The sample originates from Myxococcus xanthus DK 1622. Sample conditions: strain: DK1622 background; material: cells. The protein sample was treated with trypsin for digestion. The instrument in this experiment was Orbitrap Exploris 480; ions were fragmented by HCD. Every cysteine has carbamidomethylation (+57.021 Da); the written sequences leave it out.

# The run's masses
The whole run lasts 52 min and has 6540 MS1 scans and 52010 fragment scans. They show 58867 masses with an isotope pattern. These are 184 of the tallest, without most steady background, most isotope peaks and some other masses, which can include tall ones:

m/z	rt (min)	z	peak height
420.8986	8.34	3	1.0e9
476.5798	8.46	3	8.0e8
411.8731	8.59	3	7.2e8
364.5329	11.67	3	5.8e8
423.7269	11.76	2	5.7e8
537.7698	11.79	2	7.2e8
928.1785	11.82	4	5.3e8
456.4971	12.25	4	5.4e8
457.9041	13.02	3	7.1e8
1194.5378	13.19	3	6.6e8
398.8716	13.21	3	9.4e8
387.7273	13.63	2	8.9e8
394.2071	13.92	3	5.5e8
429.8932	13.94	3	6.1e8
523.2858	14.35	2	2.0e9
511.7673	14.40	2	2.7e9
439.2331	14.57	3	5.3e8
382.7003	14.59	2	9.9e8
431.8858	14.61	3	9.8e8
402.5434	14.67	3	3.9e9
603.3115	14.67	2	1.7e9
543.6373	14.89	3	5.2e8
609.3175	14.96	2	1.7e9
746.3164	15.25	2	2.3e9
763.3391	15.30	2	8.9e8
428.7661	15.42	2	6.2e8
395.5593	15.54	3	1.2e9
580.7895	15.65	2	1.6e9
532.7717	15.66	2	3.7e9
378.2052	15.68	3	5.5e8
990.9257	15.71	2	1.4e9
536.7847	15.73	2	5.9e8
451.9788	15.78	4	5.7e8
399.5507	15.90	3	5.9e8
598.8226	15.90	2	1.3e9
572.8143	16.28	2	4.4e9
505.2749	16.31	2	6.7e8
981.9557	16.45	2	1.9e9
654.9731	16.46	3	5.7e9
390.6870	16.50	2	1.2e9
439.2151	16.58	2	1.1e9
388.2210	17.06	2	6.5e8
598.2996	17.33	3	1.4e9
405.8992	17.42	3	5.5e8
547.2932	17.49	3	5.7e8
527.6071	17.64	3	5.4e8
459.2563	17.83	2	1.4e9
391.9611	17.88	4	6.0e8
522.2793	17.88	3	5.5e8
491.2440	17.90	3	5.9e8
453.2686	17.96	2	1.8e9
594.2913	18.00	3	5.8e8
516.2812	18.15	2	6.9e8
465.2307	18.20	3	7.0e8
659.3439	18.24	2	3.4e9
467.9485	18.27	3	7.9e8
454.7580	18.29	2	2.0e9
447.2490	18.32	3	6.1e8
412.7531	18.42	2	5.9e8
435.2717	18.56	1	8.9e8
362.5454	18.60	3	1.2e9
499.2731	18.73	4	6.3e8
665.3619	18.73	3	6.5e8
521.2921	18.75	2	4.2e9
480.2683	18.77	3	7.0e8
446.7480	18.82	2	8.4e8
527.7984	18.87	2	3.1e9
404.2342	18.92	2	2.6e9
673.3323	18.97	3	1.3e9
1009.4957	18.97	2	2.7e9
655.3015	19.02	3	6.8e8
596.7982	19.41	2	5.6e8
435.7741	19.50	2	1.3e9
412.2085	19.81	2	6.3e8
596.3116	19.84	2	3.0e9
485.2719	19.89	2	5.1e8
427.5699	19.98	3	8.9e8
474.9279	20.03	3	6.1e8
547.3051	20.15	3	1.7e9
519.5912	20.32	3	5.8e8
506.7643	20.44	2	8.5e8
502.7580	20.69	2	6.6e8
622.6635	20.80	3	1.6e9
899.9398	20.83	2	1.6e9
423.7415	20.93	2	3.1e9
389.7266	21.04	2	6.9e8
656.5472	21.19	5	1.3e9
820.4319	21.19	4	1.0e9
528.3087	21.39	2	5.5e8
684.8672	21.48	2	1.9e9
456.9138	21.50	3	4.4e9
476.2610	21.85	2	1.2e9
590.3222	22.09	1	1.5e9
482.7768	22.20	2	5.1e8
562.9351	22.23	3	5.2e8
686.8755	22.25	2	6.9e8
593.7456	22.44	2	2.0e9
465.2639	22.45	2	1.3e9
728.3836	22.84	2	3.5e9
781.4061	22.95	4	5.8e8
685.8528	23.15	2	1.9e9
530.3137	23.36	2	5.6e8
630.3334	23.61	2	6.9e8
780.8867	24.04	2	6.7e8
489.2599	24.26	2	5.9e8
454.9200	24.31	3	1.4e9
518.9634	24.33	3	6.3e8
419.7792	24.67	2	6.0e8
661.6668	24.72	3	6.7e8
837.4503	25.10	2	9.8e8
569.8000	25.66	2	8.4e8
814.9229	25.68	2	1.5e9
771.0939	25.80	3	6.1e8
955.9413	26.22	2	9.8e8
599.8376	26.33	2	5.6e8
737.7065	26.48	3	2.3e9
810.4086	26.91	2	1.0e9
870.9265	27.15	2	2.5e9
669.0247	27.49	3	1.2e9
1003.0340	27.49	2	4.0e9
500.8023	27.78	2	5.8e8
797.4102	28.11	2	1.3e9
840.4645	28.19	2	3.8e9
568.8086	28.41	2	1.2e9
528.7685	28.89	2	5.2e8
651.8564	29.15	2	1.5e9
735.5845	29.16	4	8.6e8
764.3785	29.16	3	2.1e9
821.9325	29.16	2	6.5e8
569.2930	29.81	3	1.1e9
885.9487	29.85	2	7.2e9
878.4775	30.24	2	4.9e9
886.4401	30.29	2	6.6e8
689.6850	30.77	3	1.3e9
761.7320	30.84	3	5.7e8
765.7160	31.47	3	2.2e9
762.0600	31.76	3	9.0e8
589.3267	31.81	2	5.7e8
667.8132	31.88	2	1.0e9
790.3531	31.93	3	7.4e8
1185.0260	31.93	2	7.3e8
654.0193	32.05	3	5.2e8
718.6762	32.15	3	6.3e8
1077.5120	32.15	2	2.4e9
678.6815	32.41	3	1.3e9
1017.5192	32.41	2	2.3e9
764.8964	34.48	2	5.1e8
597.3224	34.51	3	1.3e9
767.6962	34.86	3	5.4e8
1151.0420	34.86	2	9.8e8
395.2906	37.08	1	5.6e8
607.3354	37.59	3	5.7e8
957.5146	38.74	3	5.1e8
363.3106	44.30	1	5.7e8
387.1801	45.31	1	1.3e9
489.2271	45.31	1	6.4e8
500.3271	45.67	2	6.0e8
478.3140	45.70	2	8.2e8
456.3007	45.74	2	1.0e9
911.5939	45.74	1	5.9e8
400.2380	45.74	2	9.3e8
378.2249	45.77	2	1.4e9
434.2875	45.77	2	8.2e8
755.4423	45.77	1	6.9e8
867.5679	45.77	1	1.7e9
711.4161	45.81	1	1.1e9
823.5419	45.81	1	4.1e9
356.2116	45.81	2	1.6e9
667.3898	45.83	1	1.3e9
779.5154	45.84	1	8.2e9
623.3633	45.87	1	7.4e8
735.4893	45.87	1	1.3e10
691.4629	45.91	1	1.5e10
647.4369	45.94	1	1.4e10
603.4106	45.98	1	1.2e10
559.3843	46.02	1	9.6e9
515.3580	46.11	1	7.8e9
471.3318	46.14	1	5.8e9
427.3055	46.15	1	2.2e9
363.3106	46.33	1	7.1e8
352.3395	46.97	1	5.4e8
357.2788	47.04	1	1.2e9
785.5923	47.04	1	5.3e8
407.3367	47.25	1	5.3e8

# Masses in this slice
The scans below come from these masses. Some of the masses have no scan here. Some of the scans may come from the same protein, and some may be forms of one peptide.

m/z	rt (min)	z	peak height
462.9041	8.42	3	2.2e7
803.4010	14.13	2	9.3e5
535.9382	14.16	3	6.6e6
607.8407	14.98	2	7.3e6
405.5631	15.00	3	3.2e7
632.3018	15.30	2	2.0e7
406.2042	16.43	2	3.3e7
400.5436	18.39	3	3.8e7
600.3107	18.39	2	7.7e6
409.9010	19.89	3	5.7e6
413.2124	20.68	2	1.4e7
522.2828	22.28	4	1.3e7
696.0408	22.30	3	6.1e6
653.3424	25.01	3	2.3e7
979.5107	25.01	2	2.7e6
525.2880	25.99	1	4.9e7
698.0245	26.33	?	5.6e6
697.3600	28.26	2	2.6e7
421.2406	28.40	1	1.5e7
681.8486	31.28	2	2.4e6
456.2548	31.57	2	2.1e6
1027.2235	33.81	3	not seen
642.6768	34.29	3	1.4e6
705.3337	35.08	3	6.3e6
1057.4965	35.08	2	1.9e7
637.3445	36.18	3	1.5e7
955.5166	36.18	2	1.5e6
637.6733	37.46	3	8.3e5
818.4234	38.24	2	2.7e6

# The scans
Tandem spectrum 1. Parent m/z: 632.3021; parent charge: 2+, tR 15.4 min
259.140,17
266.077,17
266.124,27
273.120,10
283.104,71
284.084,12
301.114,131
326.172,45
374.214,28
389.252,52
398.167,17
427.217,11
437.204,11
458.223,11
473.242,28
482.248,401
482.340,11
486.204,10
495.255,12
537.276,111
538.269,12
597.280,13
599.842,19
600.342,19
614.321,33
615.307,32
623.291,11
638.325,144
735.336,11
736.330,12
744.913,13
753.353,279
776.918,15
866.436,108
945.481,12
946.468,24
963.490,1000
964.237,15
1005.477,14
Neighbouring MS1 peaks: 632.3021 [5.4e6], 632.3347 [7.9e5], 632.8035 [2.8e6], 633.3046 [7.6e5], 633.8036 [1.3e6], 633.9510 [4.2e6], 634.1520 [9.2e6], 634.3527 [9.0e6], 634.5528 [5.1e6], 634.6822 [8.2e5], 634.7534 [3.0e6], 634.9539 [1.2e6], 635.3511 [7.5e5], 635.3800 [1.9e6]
Proposed peptides:
1. DGQPLDTYQAR (99%)
From: Vitamin B12-dependent ribonucleotide reductase (MXAN_2925, Q1D887)
Peak annotations:
y3: 374.214
y4: 537.276
y5: 638.325
y6: 753.353
y7: 866.436
y8: 963.490
y8^2: 482.248
b3: 301.114
b4: 398.167
y6-18: 735.336
y6-17: 736.330
y8-18: 945.481
y8-17: 946.468
y8-18^2: 473.242
b3-18: 283.104
b3-17: 284.084
a3: 273.120
parent-18^2: 623.291
internal PLD: 326.172
internal PLDT: 427.217

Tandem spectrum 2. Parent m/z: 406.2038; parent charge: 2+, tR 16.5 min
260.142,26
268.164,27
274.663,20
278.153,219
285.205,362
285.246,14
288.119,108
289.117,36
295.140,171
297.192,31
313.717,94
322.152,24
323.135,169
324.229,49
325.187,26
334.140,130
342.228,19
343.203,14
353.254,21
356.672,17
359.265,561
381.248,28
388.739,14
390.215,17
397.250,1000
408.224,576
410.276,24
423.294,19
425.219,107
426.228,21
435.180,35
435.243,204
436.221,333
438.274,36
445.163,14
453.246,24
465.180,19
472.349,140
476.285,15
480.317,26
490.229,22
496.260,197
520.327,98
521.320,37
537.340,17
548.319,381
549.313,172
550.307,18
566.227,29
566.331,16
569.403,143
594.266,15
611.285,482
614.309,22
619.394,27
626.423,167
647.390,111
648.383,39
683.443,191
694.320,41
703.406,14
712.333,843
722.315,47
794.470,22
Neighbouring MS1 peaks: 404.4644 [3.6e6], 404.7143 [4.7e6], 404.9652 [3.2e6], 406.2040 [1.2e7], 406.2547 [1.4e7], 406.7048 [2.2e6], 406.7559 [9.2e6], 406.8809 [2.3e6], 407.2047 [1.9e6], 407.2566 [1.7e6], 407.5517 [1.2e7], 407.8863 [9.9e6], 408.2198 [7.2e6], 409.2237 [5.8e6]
Proposed peptides:
1. VTDAFMK (99%)
From: Vitamin B12-dependent ribonucleotide reductase (MXAN_2925, Q1D887)
Peak annotations:
y2: 278.153
y3: 425.219
y4: 496.260
y5: 611.285
y6: 712.333
y6^2: 356.672
y2-18: 260.142
y6-18: 694.320
internal TDA: 288.119
internal DAF: 334.140
internal DAFM: 465.180
Probable second peptide in the scan: QGGPILVK (2+, m/z 406.26): y3 359.265, b5 453.246, y4 472.349, b6 566.331, y5 569.403, y6 626.423, y7 683.443

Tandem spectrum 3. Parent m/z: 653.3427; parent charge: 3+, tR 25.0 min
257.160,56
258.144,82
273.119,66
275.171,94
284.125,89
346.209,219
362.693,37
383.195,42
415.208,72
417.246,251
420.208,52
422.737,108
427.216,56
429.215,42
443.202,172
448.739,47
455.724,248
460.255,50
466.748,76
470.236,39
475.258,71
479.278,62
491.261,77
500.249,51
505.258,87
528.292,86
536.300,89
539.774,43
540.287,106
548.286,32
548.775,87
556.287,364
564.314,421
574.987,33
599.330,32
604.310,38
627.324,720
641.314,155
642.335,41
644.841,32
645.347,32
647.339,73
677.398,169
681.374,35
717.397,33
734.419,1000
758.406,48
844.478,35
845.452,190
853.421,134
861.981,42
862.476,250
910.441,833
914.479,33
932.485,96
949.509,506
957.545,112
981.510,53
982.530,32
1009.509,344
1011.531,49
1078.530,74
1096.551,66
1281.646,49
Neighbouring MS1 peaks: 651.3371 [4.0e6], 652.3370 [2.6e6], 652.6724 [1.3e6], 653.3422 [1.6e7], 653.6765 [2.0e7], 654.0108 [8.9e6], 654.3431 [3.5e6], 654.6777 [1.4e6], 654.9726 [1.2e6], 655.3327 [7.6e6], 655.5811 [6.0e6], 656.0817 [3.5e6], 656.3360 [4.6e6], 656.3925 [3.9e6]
Proposed peptides:
1. AAYHIAPEGVSQGLFAAQK (99%)
From: Vitamin B12-dependent ribonucleotide reductase (MXAN_2925, Q1D887)
Peak annotations:
y2: 275.171
y3: 346.209
y4: 417.246
y5: 564.314
y6: 677.398
y7: 734.419
y8: 862.476
y9: 949.509
y9^2: 475.258
y15^2: 758.406
b4: 443.202
b5: 556.287
b6: 627.324
b7^2: 362.693
b8: 853.421
b8^2: 427.216
b9: 910.441
b9^2: 455.724
b10: 1009.509
b10^2: 505.258
b11: 1096.551
b11^2: 548.775
b13^2: 641.314
y2-18: 257.160
y2-17: 258.144
y7-17: 717.397
y8-17: 845.452
y9-17: 932.485
y9-17^2: 466.748
b11-18: 1078.530
b11-18^2: 539.774
a4: 415.208
a5: 528.292
a6: 599.330
a10: 981.510
parent-18^3: 647.339
internal SQG: 273.119
internal PEG: 284.125
internal PEGV: 383.195

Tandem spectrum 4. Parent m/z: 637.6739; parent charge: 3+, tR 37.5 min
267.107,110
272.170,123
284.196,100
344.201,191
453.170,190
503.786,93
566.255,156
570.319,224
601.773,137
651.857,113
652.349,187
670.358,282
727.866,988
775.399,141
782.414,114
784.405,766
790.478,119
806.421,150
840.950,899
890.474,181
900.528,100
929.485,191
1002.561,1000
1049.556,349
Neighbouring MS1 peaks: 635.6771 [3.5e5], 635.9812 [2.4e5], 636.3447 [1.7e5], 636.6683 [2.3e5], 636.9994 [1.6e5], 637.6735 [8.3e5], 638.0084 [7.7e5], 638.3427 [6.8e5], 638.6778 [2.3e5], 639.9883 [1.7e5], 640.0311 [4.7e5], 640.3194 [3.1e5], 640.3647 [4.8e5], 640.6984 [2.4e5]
Proposed peptides:
1. MVILN(deam)AEHPDILEFIR (98%)
From: Vitamin B12-dependent ribonucleotide reductase (MXAN_2925, Q1D887)
Peak annotations:
y6: 790.478
y8: 1002.561
y9^2: 570.319
y11^2: 670.358
y12^2: 727.866
y13^2: 784.405
y14^2: 840.950
y15^2: 890.474
b3: 344.201
y13-18^2: 775.399
internal EH: 267.107
internal N(deam)AEH: 453.170

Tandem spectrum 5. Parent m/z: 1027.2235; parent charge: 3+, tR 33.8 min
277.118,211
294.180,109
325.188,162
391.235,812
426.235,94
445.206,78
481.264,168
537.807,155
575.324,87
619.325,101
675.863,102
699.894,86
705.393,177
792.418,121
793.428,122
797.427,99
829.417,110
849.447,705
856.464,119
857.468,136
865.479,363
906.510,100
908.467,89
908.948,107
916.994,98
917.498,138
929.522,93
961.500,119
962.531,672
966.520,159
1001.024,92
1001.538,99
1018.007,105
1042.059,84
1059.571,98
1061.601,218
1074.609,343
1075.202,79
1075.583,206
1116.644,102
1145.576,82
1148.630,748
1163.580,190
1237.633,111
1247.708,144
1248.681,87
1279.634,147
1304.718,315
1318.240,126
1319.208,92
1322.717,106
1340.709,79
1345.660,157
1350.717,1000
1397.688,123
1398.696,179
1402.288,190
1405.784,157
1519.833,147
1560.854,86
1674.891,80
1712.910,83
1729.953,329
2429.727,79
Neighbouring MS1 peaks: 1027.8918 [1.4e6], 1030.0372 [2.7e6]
Proposed peptides:
1. FEPAPVRPGNTALPLNTGVSVIGSGSGIPFK (99%)
From: Serine protease (MXAN_0587, Q1DER8)
Peak annotations:
y2: 294.180
y3: 391.235
y7: 705.393
y8: 792.418
y9: 849.447
y10: 962.531
y11: 1061.601
y12: 1148.630
y13: 1247.708
y14: 1304.718
y15: 1405.784
y18: 1729.953
y18^2: 865.479
y27^2: 1318.240
y29^2: 1402.288
b2: 277.118
b4: 445.206
b7: 797.427
b12: 1237.633
b12^2: 619.325
b13: 1350.717
b13^2: 675.863
b15: 1560.854
b16: 1674.891
b18^2: 916.994
b19^2: 966.520
b21^2: 1059.571
y18-17: 1712.910
y18-18^2: 856.464
b18-17^2: 908.467
b20-18^2: 1001.024
a13: 1322.717
internal PLN: 325.188
internal PLNT: 426.235
y8 iso1: 793.428
b18^2 iso1: 917.498

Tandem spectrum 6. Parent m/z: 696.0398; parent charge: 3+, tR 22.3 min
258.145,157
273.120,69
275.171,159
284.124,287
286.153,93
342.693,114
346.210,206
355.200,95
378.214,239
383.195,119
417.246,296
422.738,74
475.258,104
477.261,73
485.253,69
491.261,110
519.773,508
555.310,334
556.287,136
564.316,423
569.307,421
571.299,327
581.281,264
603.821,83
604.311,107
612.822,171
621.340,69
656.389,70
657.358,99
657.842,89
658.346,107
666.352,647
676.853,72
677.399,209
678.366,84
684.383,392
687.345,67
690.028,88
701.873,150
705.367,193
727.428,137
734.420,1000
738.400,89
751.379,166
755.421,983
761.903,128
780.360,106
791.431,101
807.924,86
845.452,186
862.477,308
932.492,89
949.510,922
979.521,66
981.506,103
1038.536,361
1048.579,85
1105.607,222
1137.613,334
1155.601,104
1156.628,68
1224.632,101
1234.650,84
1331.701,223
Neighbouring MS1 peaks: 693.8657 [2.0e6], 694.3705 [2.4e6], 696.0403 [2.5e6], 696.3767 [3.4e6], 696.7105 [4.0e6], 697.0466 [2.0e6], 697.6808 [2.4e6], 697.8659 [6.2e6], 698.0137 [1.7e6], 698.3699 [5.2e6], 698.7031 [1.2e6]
Against scan 3, this peptide measures about 128.09 Da heavier. The peaks in common include scan 3's y3, y4, y5, y6, y7, y8, y9 and y9^2. Moved by the same mass, divided by the ion's charge: scan 3's b4 to 571.299 (b5 here), b5 to 684.383 (b6 here), b6 to 755.421 (b7 here), b8 to 981.506 (b9 here), b8^2 to 491.261 (b9^2 here).
Proposed peptides:
1. KAAYHIAPEGVSQGLFAAQK (99%)
From: Vitamin B12-dependent ribonucleotide reductase (MXAN_2925, Q1D887)
Peak annotations:
y2: 275.171
y3: 346.210
y4: 417.246
y5: 564.316
y6: 677.399
y7: 734.420
y8: 862.477
y9: 949.510
y9^2: 475.258
y10: 1048.579
y11: 1105.607
y12: 1234.650
y13: 1331.701
y13^2: 666.352
y14^2: 701.873
y19^2: 979.521
b5: 571.299
b5^2: 286.153
b6: 684.383
b6^2: 342.693
b7: 755.421
b7^2: 378.214
b9: 981.506
b9^2: 491.261
b10: 1038.536
b10^2: 519.773
b11: 1137.613
b11^2: 569.307
b12: 1224.632
b12^2: 612.822
b13^2: 676.853
b14^2: 705.367
b15^2: 761.903
y2-17: 258.145
y8-17: 845.452
y9-17: 932.492
y13-17^2: 657.842
b7-17: 738.400
b12-18^2: 603.821
b12-17^2: 604.311
a6: 656.389
a7: 727.428
parent-18^3: 690.028
internal SQG: 273.120
internal PEG: 284.124
internal PEGV: 383.195
internal AYHI: 485.253
y13-17^2 iso1: 658.346

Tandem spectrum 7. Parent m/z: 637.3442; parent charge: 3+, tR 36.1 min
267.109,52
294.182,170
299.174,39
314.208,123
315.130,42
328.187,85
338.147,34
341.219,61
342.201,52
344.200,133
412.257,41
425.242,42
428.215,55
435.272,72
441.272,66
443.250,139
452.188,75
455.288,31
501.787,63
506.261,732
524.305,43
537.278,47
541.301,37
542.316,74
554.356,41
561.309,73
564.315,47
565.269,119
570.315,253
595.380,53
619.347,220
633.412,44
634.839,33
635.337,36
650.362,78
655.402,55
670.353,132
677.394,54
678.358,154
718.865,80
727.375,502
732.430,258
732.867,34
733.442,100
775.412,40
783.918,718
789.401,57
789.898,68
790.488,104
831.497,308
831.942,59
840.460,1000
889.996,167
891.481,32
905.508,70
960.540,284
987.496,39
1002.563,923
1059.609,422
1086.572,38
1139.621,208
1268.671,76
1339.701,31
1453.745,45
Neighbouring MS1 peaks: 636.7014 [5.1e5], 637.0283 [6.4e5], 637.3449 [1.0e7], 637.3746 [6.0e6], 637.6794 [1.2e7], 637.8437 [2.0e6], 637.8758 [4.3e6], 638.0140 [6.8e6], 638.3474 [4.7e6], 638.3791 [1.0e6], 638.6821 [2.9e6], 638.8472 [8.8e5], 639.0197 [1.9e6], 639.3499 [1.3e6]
Compared with scan 4, this peptide measures about 0.99 Da lighter. The peaks in common include scan 4's b3, y6, y8, y9^2 and y11^2. Shifted by that mass, divided by the ion's charge: that scan's y12^2 to 727.375, y13^2 to 783.918, y14^2 to 840.460, y15^2 to 889.996.
Proposed peptides:
1. MVILNAEHPDILEFIR (99%)
From: Vitamin B12-dependent ribonucleotide reductase (MXAN_2925, Q1D887)
Peak annotations:
y3: 435.272
y4: 564.315
y5: 677.394
y6: 790.488
y7: 905.508
y8: 1002.563
y8^2: 501.787
y9: 1139.621
y9^2: 570.315
y10: 1268.671
y10^2: 634.839
y11: 1339.701
y11^2: 670.353
y12: 1453.745
y12^2: 727.375
y13^2: 783.918
y14^2: 840.460
y15^2: 889.996
b3: 344.200
y9-18^2: 561.309
y12-17^2: 718.865
y13-17^2: 775.412
y14-17^2: 831.942
internal EH: 267.109
internal LNA: 299.174
internal NAE: 315.130
internal AEH: 338.147
internal ILN: 341.219
internal DIL: 342.201
internal ILNA: 412.257
internal LNAE: 428.215
internal NAEH: 452.188
y10^2 iso1: 635.337
Probable second peptide in the scan: TIVEVLIPDFK (2+, m/z 637.38): y2 294.182, b3 314.208, b4 443.250, y4 506.261, b5 542.316, y5 619.347, b6 655.402, y6 732.430, y7 831.497, y8 960.540, y9 1059.609

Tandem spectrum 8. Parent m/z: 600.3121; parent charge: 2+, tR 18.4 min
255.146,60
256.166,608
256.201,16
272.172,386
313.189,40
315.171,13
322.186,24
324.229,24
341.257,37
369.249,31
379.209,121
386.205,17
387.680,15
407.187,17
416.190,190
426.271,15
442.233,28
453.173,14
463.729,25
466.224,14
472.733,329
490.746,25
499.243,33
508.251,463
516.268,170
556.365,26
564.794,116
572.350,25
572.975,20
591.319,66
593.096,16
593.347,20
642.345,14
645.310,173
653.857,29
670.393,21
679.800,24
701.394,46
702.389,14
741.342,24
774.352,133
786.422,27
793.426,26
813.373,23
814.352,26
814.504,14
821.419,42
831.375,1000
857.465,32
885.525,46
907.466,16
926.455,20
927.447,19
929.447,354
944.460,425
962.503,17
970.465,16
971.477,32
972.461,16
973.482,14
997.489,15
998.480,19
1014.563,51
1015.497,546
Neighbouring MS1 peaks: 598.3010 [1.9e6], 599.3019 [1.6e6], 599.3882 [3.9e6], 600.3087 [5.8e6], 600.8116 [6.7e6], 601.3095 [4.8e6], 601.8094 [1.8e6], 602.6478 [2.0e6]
Proposed peptides:
1. ALALGEEHGFR (99%)
From: Vitamin B12-dependent ribonucleotide reductase (MXAN_2925, Q1D887)
Peak annotations:
y2: 322.186
y3: 379.209
y4: 516.268
y5: 645.310
y6: 774.352
y6^2: 387.680
y7: 831.375
y7^2: 416.190
y8: 944.460
y8^2: 472.733
y9: 1015.497
y9^2: 508.251
y10^2: 564.794
b3: 256.166
b4: 369.249
b5: 426.271
b8: 821.419
y4-17: 499.243
y7-17: 814.352
y7-18^2: 407.187
y8-18: 926.455
y8-18^2: 463.729
y9-18: 997.489
a4: 341.257
a8: 793.426
internal GEEH: 453.173

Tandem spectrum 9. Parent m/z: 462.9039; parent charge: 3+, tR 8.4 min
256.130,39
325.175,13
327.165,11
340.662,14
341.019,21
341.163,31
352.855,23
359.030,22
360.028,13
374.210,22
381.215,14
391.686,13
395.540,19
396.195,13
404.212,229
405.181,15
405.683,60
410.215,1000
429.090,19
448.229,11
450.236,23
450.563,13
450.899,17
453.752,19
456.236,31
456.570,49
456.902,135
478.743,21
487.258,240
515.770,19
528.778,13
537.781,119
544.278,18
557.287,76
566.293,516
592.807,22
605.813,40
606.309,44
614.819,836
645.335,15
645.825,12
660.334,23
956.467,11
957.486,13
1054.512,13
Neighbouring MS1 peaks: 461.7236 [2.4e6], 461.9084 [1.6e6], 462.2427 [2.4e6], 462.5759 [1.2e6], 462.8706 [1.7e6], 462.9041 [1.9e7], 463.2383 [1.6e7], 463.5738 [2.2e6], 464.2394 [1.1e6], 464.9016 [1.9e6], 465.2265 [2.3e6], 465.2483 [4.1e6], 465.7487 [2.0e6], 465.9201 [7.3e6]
Proposed peptides:
1. GTPGTPERETSVR (90%)
From: Vitamin B12-dependent ribonucleotide reductase (MXAN_2925, Q1D887)
Peak annotations:
y6^2: 374.210
y8^2: 487.258
y9^2: 537.781
y10^2: 566.293
y11^2: 614.819
y11^3: 410.215
b3: 256.130
y8-17^2: 478.743
y9-18^2: 528.778
y10-18^2: 557.287
y11-18^2: 605.813
y11-17^2: 606.309
parent-18^3: 456.902

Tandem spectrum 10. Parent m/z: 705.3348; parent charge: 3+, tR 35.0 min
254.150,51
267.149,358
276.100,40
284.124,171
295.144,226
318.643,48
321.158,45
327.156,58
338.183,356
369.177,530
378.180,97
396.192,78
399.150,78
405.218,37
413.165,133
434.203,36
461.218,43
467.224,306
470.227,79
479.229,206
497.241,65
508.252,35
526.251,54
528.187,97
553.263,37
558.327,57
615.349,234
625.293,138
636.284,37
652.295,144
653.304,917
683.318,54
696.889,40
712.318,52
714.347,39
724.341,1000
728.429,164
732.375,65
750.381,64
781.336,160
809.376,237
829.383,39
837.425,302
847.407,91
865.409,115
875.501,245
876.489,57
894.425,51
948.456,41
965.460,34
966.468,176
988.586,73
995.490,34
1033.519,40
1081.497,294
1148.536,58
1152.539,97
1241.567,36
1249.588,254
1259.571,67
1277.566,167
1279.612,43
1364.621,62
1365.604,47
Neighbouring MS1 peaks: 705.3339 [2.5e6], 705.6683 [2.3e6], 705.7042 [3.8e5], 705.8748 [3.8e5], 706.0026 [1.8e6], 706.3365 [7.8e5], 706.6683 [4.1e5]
Proposed peptides:
1. FFTTPGVDPADELAWEYR (99%)
From: Vitamin B12-dependent ribonucleotide reductase (MXAN_2925, Q1D887)
Peak annotations:
y2: 338.183
y3: 467.224
y4: 653.304
y4^2: 327.156
y5: 724.341
y6: 837.425
y7: 966.468
y8: 1081.497
y9: 1152.539
y10: 1249.588
y10^2: 625.293
y11: 1364.621
y14^2: 809.376
b2: 295.144
b3: 396.192
b4: 497.241
b7: 750.381
b8: 865.409
b11: 1148.536
b12: 1277.566
y2-17: 321.158
y4-17: 636.284
y4-17^2: 318.643
y7-18: 948.456
b3-18: 378.180
b4-18: 479.229
b7-18: 732.375
a2: 267.149
internal PGV: 254.150
internal DPA: 284.124
internal PGVD: 369.177
internal DPAD: 399.150
internal PADE: 413.165
internal PADEL: 526.251

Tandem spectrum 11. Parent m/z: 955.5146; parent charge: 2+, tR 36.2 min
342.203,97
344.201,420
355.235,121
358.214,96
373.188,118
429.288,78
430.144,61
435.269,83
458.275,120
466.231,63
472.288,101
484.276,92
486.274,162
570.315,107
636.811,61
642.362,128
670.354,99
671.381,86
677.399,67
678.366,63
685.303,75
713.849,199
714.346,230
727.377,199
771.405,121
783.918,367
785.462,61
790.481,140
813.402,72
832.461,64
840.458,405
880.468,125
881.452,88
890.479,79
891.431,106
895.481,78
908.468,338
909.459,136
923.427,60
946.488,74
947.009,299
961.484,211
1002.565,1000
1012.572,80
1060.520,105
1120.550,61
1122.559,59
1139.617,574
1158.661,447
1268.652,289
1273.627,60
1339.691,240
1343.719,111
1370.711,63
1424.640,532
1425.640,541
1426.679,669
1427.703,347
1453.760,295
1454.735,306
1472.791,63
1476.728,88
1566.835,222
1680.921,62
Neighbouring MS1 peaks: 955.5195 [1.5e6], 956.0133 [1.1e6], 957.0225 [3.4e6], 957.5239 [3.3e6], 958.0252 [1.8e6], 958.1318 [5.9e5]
Same neutral mass as scan 7, at another charge and at about the same time. Recurring here: scan 7's y9^2, y10, y11, y11^2, y12, y12^2, y13^2 and y14^2.
Proposed peptides:
1. MVILNAEHPDILEFIR (99%)
From: Vitamin B12-dependent ribonucleotide reductase (MXAN_2925, Q1D887)
Peak annotations:
y3: 435.269
y5: 677.399
y6: 790.481
y8: 1002.565
y9: 1139.617
y9^2: 570.315
y10: 1268.652
y11: 1339.691
y11^2: 670.354
y12: 1453.760
y12^2: 727.377
y13: 1566.835
y13^2: 783.918
y14^2: 840.458
b3: 344.201
b6: 642.362
b7: 771.405
b8: 908.468
b10: 1120.550
b8-17: 891.431
a8: 880.468
parent-17^2: 947.009
internal DIL: 342.203
Probable second peptide in the scan: GAPFLPSDEDTFDVMLR (2+, m/z 955.45): b4 373.188, b5 486.274, y7 881.452, y12 1424.640

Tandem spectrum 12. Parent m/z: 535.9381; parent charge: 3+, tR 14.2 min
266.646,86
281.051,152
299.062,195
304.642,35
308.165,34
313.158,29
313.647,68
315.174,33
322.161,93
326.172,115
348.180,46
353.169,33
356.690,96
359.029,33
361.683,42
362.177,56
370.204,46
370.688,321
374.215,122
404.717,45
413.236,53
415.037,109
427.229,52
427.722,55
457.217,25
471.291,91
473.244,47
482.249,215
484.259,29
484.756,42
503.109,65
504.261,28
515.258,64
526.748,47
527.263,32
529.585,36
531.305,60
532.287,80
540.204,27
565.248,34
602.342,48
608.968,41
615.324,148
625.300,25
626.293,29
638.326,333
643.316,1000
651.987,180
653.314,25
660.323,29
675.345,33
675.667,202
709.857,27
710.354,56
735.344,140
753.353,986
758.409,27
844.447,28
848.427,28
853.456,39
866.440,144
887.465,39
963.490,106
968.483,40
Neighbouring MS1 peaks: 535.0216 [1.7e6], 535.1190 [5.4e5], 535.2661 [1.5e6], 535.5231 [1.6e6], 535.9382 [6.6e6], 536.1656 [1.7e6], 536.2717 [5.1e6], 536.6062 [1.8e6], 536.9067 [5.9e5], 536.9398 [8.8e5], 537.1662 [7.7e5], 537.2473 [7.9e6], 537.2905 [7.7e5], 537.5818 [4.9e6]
Against scan 1, the neutral mass is about 342.20 Da heavier. Recurring here: scan 1's y3, y5, y6, y7, y8 and y8^2. Moved by the same mass: scan 1's b3 to 643.316 (b6 here).
Proposed peptides:
1. SVRDGQPLDTYQAR (99%)
From: Vitamin B12-dependent ribonucleotide reductase (MXAN_2925, Q1D887)
Peak annotations:
y3: 374.215
y5: 638.326
y6: 753.353
y7: 866.440
y8: 963.490
y8^2: 482.249
y12^2: 710.354
b5: 515.258
b6: 643.316
b6^2: 322.161
b7^2: 370.688
b8: 853.456
b8^2: 427.229
b9: 968.483
y6-18: 735.344
y7-18: 848.427
y8-18^2: 473.244
b6-18: 625.300
b6-17: 626.293
b6-18^2: 313.158
b6-17^2: 313.647
b7-18^2: 361.683
b7-17^2: 362.177
a6: 615.324
internal PLD: 326.172
internal RDGQ: 457.217

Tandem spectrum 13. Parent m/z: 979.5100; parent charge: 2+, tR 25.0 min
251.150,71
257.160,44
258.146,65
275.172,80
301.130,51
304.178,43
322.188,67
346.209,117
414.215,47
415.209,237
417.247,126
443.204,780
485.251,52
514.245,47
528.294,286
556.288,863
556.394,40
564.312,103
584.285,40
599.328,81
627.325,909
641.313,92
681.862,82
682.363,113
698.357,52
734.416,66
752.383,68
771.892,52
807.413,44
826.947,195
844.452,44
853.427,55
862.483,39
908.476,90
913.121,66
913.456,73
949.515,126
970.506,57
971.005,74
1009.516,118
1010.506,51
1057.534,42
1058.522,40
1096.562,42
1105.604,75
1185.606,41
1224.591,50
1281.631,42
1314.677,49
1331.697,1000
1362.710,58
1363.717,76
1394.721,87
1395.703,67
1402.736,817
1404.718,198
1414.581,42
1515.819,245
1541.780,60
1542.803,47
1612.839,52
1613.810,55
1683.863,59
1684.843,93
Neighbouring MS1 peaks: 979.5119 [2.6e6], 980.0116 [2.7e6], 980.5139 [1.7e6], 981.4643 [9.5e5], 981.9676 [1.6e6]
Same neutral mass as scan 3, in a different charge state and at about the same time. The peaks in common include scan 3's b13^2, y2, y3, y4, y5, y7, y8 and y9.
Proposed peptides:
1. AAYHIAPEGVSQGLFAAQK (99%)
From: Vitamin B12-dependent ribonucleotide reductase (MXAN_2925, Q1D887)
Peak annotations:
y2: 275.172
y3: 346.209
y4: 417.247
y5: 564.312
y7: 734.416
y8: 862.483
y9: 949.515
y11: 1105.604
y13: 1331.697
y14: 1402.736
y15: 1515.819
y16^2: 826.947
y17^2: 908.476
b4: 443.204
b5: 556.288
b6: 627.325
b8: 853.427
b10: 1009.516
b11: 1096.562
b12: 1224.591
b13: 1281.631
b13^2: 641.313
b14: 1394.721
b15: 1541.780
b16: 1612.839
b17: 1683.863
y2-18: 257.160
y2-17: 258.146
y13-17: 1314.677
a4: 415.209
a5: 528.294
a6: 599.328
parent-18^2: 970.506
parent-17^2: 971.005
internal HI: 251.150
internal YH: 301.130
internal HIA: 322.188
internal YHI: 414.215
internal AYHI: 485.251

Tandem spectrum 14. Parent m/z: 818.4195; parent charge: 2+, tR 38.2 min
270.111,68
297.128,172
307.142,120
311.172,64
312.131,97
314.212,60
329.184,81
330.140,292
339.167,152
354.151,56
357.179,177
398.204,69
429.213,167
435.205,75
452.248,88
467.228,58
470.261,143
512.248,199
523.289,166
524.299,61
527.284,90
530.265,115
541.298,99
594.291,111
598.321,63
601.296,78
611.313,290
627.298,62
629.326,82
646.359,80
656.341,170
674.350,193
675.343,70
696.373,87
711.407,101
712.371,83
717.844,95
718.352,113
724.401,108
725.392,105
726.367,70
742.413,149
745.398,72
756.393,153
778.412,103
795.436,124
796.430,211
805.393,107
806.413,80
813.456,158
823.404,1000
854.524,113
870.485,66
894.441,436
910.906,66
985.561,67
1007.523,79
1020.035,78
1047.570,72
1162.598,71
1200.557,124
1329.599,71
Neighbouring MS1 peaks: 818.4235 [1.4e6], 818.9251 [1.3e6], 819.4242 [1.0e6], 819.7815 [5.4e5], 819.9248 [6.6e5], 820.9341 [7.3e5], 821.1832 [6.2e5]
Proposed peptides:
1. NSQVTVLAPTGTIGFM (90%)
From: Vitamin B12-dependent ribonucleotide reductase (MXAN_2925, Q1D887)
Peak annotations:
y2: 297.128
y3: 354.151
y4: 467.228
y8: 823.404
y9: 894.441
y10: 1007.523
b3: 330.140
b4: 429.213
b5: 530.265
b6: 629.326
b7: 742.413
b8: 813.456
y8-18: 805.393
b3-18: 312.131
b5-18: 512.248
b6-18: 611.313
b7-18: 724.401
b7-17: 725.392
b8-18: 795.436
b8-17: 796.430
internal QVT-18: 311.172
internal QVT: 329.184
internal PTGT: 357.179
internal PTGTI: 470.261
internal PTGTIG: 527.284

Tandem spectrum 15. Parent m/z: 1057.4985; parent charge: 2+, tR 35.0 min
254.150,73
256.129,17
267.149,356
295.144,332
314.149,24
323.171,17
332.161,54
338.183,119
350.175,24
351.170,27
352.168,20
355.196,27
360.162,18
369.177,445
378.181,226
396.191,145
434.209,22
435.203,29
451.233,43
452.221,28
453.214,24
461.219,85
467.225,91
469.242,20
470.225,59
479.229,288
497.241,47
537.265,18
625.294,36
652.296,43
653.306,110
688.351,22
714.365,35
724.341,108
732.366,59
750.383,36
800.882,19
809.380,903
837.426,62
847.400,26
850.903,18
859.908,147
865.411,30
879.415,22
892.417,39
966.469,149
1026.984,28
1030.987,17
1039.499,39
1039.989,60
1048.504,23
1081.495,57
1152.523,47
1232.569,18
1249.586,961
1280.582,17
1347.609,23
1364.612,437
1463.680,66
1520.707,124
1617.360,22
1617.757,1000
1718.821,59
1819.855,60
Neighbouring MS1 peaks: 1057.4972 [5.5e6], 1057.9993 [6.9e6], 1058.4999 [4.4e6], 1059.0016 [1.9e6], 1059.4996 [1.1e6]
Same neutral mass as scan 10, at another charge and at about the same time. Recurring here: that scan's y6, y7, y8, y9, y10, y10^2, y11 and y14^2.
Proposed peptides:
1. FFTTPGVDPADELAWEYR (99%)
From: Vitamin B12-dependent ribonucleotide reductase (MXAN_2925, Q1D887)
Peak annotations:
y2: 338.183
y3: 467.225
y4: 653.306
y5: 724.341
y6: 837.426
y7: 966.469
y8: 1081.495
y9: 1152.523
y10: 1249.586
y10^2: 625.294
y11: 1364.612
y12: 1463.680
y13: 1520.707
y14: 1617.757
y14^2: 809.380
y15^2: 859.908
y16: 1819.855
b2: 295.144
b3: 396.191
b4: 497.241
b7: 750.383
b8: 865.411
y10-17: 1232.569
y15-18^2: 850.903
b3-18: 378.181
b4-18: 479.229
b7-18: 732.366
b8-18: 847.400
a2: 267.149
a4: 469.242
internal PGV: 254.150
internal TPG: 256.129
internal TPGV: 355.196
internal PGVD: 369.177
internal PGVDPA: 537.265

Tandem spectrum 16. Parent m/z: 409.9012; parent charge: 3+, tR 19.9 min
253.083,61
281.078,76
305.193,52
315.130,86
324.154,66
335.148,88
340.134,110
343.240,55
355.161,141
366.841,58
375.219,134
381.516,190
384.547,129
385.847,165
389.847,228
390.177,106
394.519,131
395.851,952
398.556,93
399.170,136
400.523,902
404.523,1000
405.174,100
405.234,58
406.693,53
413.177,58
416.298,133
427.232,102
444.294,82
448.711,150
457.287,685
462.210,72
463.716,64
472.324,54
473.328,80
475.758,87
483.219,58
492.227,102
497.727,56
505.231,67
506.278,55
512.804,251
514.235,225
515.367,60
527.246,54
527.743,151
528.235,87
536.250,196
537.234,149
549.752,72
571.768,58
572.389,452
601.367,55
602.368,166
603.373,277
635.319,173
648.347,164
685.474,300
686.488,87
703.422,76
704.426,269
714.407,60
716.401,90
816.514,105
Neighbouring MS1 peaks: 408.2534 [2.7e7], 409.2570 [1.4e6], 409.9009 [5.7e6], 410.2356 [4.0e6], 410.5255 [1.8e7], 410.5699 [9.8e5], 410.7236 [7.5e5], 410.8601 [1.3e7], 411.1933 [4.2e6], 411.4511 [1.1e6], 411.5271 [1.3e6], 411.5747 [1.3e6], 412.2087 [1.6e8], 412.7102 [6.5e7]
Proposed peptides:
1. NAEPMLGVIRK (99%)
From: Vitamin B12-dependent ribonucleotide reductase (MXAN_2925, Q1D887)
Peak annotations:
y3: 416.298
y4: 515.367
y5: 572.389
y6: 685.474
y6^2: 343.240
y7: 816.514
y8^2: 457.287
y8^3: 305.193
b3: 315.130
y9-18^2: 512.804

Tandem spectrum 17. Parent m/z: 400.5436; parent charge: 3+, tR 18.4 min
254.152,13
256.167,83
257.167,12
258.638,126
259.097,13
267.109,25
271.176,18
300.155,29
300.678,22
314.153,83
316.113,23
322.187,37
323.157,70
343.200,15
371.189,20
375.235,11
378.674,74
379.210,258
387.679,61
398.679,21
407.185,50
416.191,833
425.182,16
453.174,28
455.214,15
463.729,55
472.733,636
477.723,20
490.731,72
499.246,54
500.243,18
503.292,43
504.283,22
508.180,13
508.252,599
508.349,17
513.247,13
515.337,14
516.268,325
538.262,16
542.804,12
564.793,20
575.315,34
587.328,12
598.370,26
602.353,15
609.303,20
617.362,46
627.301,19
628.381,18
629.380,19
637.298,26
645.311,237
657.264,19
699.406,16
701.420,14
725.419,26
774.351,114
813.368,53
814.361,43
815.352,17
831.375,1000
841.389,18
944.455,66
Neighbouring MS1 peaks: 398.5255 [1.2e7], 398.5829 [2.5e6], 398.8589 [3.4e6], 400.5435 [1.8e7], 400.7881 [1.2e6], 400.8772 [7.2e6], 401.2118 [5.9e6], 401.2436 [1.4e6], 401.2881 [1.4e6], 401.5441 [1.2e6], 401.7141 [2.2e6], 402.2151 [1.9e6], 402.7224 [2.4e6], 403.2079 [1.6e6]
The same neutral mass as scan 8, in a different charge state and at about the same time. The peaks in common include scan 8's y6, y6^2, y7, y7^2, y8, y8^2, y9^2 and y10^2.
Proposed peptides:
1. ALALGEEHGFR (99%)
From: Vitamin B12-dependent ribonucleotide reductase (MXAN_2925, Q1D887)
Peak annotations:
y2: 322.187
y3: 379.210
y4: 516.268
y4^2: 258.638
y5: 645.311
y5^2: 323.157
y6: 774.351
y6^2: 387.679
y7: 831.375
y7^2: 416.191
y8: 944.455
y8^2: 472.733
y9^2: 508.252
y10^2: 564.793
b3: 256.167
y4-17: 499.246
y5-18: 627.301
y5-18^2: 314.153
y6-18^2: 378.674
y7-18: 813.368
y7-18^2: 407.185
y8-18^2: 463.729
internal EH: 267.109
internal LGE: 300.155
internal GEE: 316.113
internal GEEH: 453.174

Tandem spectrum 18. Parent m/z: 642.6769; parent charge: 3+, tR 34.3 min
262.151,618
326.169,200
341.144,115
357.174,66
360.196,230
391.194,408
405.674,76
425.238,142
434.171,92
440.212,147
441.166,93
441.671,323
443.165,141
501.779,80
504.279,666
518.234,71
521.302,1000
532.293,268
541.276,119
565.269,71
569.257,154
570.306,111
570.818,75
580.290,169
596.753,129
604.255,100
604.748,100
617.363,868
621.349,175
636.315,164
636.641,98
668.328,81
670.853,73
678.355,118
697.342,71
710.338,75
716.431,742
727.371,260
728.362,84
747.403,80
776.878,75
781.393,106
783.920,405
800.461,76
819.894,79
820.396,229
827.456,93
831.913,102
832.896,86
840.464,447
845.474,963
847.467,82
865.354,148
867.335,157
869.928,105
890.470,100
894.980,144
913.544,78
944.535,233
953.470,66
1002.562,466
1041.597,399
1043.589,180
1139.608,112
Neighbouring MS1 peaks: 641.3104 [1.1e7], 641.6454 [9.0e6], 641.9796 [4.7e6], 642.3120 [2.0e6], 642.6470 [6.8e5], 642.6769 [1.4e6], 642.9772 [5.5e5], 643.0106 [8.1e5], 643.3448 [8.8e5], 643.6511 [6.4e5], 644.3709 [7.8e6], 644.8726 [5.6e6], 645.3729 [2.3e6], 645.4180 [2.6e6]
Against scan 11, the neutral mass is about 15.99 Da heavier. The peaks in common include that scan's y8, y9, y9^2, y12^2, y13^2 and y14^2. Shifted by that mass: scan 11's b3 to 360.196.
Proposed peptides:
1. M(ox)VILNAEHPDILEFIR (90%)
From: Vitamin B12-dependent ribonucleotide reductase (MXAN_2925, Q1D887)
Peak annotations:
y8: 1002.562
y8^2: 501.779
y9: 1139.608
y9^2: 570.306
y12^2: 727.371
y13^2: 783.920
y14^2: 840.464
b3: 360.196

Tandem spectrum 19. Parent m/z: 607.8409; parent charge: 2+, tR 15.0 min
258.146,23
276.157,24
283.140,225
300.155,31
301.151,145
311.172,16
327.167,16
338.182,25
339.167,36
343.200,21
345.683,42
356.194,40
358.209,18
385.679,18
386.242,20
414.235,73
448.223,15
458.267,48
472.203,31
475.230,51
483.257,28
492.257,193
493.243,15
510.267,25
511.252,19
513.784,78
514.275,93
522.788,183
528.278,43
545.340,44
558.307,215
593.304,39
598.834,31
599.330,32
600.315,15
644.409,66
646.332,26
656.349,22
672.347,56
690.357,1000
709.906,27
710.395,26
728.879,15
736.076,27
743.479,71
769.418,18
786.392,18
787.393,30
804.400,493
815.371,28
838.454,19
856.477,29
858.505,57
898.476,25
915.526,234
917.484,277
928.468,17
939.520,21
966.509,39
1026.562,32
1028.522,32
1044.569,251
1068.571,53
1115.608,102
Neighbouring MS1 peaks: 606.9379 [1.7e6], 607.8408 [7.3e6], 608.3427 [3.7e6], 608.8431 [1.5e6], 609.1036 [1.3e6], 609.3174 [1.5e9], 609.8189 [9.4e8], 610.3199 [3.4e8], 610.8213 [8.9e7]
Proposed peptides:
1. VAEGDVVRIEK (99%)
From: Large ribosomal subunit protein bL21 (rplU, Q1DC97)
Peak annotations:
y2: 276.157
y4: 545.340
y5: 644.409
y6: 743.479
y7: 858.505
y8: 915.526
y8^2: 458.267
y9: 1044.569
y9^2: 522.788
y10: 1115.608
y10^2: 558.307
b3: 300.155
b5: 472.203
b9: 939.520
b10: 1068.571
y2-18: 258.146
y9-18: 1026.562
y9-18^2: 513.784
y9-17^2: 514.275
b4-18: 339.167
parent-18^2: 598.834
parent-17^2: 599.330

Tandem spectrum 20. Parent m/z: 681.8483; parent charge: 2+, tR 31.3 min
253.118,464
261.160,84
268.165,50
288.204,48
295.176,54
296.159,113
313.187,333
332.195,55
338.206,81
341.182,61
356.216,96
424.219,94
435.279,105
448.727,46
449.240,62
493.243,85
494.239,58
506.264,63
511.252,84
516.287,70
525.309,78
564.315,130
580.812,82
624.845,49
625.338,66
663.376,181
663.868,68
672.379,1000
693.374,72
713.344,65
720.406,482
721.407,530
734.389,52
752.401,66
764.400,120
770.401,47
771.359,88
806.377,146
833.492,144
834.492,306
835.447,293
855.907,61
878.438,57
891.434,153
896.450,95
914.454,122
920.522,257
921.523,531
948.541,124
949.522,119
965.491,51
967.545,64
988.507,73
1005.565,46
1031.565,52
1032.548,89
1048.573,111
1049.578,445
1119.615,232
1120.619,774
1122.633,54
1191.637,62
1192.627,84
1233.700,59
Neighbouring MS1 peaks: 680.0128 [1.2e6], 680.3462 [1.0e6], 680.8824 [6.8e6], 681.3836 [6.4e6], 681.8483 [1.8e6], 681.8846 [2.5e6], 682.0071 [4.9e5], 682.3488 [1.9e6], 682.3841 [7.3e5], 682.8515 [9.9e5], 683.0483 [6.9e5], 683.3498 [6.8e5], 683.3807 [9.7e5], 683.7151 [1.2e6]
Proposed peptides:
1. ELLAGGGTASGPVSF (85%)
2. another sequence or form (15%)
From: Vitamin B12-dependent ribonucleotide reductase (MXAN_2925, Q1D887)
Peak annotations:
y2: 253.118
y4: 449.240
y5: 506.264
b3: 356.216
b9: 770.401
b11: 914.454
b3-18: 338.206
b9-18: 752.401
b11-18: 896.450

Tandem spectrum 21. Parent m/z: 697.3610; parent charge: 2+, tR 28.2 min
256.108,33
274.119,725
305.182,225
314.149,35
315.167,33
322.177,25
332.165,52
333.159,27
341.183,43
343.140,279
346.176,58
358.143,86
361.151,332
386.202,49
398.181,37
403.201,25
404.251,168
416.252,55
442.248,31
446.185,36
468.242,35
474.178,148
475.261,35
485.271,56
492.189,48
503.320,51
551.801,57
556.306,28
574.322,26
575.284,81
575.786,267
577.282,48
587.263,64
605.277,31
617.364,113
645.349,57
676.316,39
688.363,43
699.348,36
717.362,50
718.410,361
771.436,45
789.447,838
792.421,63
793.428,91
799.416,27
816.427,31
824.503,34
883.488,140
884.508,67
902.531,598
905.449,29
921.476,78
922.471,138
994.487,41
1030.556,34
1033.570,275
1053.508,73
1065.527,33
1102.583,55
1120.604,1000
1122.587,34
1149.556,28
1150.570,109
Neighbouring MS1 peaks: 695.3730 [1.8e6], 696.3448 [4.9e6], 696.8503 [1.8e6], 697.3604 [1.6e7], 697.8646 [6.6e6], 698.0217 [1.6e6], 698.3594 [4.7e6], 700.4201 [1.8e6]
Proposed peptides:
1. SWSMLATNVVASK (99%)
From: Vitamin B12-dependent ribonucleotide reductase (MXAN_2925, Q1D887)
Peak annotations:
y3: 305.182
y4: 404.251
y5: 503.320
y6: 617.364
y7: 718.410
y8: 789.447
y9: 902.531
y10: 1033.570
y11: 1120.604
b2: 274.119
b3: 361.151
b4: 492.189
b5: 605.277
b6: 676.316
y8-18: 771.436
y11-18: 1102.583
y11-18^2: 551.801
b2-18: 256.108
b3-18: 343.140
b4-18: 474.178
b5-18: 587.263
a3: 333.159
a5: 577.282
parent-18^2: 688.363
internal TNV: 315.167
internal SML: 332.165
internal ATNV: 386.202
internal SMLA: 403.201

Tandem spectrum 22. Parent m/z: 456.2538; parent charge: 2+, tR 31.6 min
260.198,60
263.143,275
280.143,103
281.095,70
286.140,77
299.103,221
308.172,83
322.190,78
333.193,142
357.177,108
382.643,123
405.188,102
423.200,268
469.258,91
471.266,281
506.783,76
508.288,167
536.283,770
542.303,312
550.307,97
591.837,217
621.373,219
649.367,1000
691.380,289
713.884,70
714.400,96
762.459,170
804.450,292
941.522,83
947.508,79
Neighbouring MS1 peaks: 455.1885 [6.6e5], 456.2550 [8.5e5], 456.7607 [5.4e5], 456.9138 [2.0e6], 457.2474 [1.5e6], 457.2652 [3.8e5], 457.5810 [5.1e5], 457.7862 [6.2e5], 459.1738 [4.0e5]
Proposed peptides:
1. HAVDILLM (99%)
From: Vitamin B12-dependent ribonucleotide reductase (MXAN_2925, Q1D887)
Peak annotations:
y2: 263.143
b3: 308.172
b4: 423.200
b5: 536.283
b6: 649.367
b7: 762.459
b4-18: 405.188
a5: 508.288
a6: 621.373
internal AVD: 286.140

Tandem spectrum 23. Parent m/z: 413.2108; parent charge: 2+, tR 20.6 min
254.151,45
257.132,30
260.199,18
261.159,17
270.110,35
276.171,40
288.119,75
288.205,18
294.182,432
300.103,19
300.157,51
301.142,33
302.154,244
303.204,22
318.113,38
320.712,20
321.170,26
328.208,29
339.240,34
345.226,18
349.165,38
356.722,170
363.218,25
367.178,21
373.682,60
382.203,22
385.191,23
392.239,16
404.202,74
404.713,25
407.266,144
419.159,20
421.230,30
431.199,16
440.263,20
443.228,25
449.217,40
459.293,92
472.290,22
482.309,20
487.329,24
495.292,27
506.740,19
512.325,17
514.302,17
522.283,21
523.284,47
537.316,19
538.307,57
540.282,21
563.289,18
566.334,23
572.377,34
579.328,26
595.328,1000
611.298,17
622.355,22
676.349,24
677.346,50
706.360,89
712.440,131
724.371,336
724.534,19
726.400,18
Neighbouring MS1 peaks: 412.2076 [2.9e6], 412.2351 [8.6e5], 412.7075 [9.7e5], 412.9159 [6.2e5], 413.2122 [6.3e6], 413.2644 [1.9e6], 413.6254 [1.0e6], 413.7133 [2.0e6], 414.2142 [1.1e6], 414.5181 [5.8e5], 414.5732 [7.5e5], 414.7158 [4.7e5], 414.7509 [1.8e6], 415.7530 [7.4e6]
Proposed peptides:
1. TEGMLFK (99%)
From: Vitamin B12-dependent ribonucleotide reductase (MXAN_2925, Q1D887)
Peak annotations:
y2: 294.182
y3: 407.266
y4: 538.307
y5: 595.328
y6: 724.371
b3: 288.119
b4: 419.159
y2-18: 276.171
y6-18: 706.360
b3-18: 270.110
internal LF: 261.159
internal EGM-18: 300.103
internal GML: 302.154
internal EGM: 318.113
internal EGML: 431.199

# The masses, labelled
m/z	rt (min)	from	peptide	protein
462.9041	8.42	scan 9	GTPGTPERETSVR	Vitamin B12-dependent ribonucleotide reductase (Q1D887)
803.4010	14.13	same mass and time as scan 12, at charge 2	SVRDGQPLDTYQAR	Vitamin B12-dependent ribonucleotide reductase (Q1D887)
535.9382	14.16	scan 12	SVRDGQPLDTYQAR	Vitamin B12-dependent ribonucleotide reductase (Q1D887)
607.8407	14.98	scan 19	VAEGDVVRIEK	rplU
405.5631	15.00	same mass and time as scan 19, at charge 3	VAEGDVVRIEK	rplU
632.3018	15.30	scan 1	DGQPLDTYQAR	Vitamin B12-dependent ribonucleotide reductase (Q1D887)
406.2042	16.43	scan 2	VTDAFMK	Vitamin B12-dependent ribonucleotide reductase (Q1D887)
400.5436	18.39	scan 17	ALALGEEHGFR	Vitamin B12-dependent ribonucleotide reductase (Q1D887)
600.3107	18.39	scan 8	ALALGEEHGFR	Vitamin B12-dependent ribonucleotide reductase (Q1D887)
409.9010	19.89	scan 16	NAEPMLGVIRK	Vitamin B12-dependent ribonucleotide reductase (Q1D887)
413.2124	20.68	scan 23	TEGMLFK	Vitamin B12-dependent ribonucleotide reductase (Q1D887)
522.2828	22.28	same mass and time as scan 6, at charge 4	KAAYHIAPEGVSQGLFAAQK	Vitamin B12-dependent ribonucleotide reductase (Q1D887)
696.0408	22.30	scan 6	KAAYHIAPEGVSQGLFAAQK	Vitamin B12-dependent ribonucleotide reductase (Q1D887)
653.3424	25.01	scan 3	AAYHIAPEGVSQGLFAAQK	Vitamin B12-dependent ribonucleotide reductase (Q1D887)
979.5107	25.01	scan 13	AAYHIAPEGVSQGLFAAQK	Vitamin B12-dependent ribonucleotide reductase (Q1D887)
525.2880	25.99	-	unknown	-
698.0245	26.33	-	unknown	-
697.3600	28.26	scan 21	SWSMLATNVVASK	Vitamin B12-dependent ribonucleotide reductase (Q1D887)
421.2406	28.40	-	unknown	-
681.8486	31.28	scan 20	ELLAGGGTASGPVSF	Vitamin B12-dependent ribonucleotide reductase (Q1D887)
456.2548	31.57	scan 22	HAVDILLM	Vitamin B12-dependent ribonucleotide reductase (Q1D887)
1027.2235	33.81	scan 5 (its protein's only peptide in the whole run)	FEPAPVRPGNTALPLNTGVSVIGSGSGIPFK	Serine protease (Q1DER8) (rests on one peptide)
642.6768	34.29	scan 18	M(ox)VILNAEHPDILEFIR	Vitamin B12-dependent ribonucleotide reductase (Q1D887)
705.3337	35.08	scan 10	FFTTPGVDPADELAWEYR	Vitamin B12-dependent ribonucleotide reductase (Q1D887)
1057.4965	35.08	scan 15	FFTTPGVDPADELAWEYR	Vitamin B12-dependent ribonucleotide reductase (Q1D887)
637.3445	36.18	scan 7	MVILNAEHPDILEFIR	Vitamin B12-dependent ribonucleotide reductase (Q1D887)
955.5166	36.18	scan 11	MVILNAEHPDILEFIR	Vitamin B12-dependent ribonucleotide reductase (Q1D887)
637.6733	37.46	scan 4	MVILN(deam)AEHPDILEFIR	Vitamin B12-dependent ribonucleotide reductase (Q1D887)
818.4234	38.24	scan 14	NSQVTVLAPTGTIGFM	Vitamin B12-dependent ribonucleotide reductase (Q1D887)

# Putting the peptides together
- Scans 1, 2, 3, 4, 6, 7, 8, 9, 10, 11, 12, 13, 14, 15, 16, 17, 18, 20, 21, 22 and 23: 15 peptides of Vitamin B12-dependent ribonucleotide reductase (MXAN_2925, Q1D887). These scans cover residues 34-51, 74-86, 90-102, 183-189, 206-220, 243-258, 298-304, 316-329, 406-413, 497-507, 510-529 and 535-561 of its 930 residues.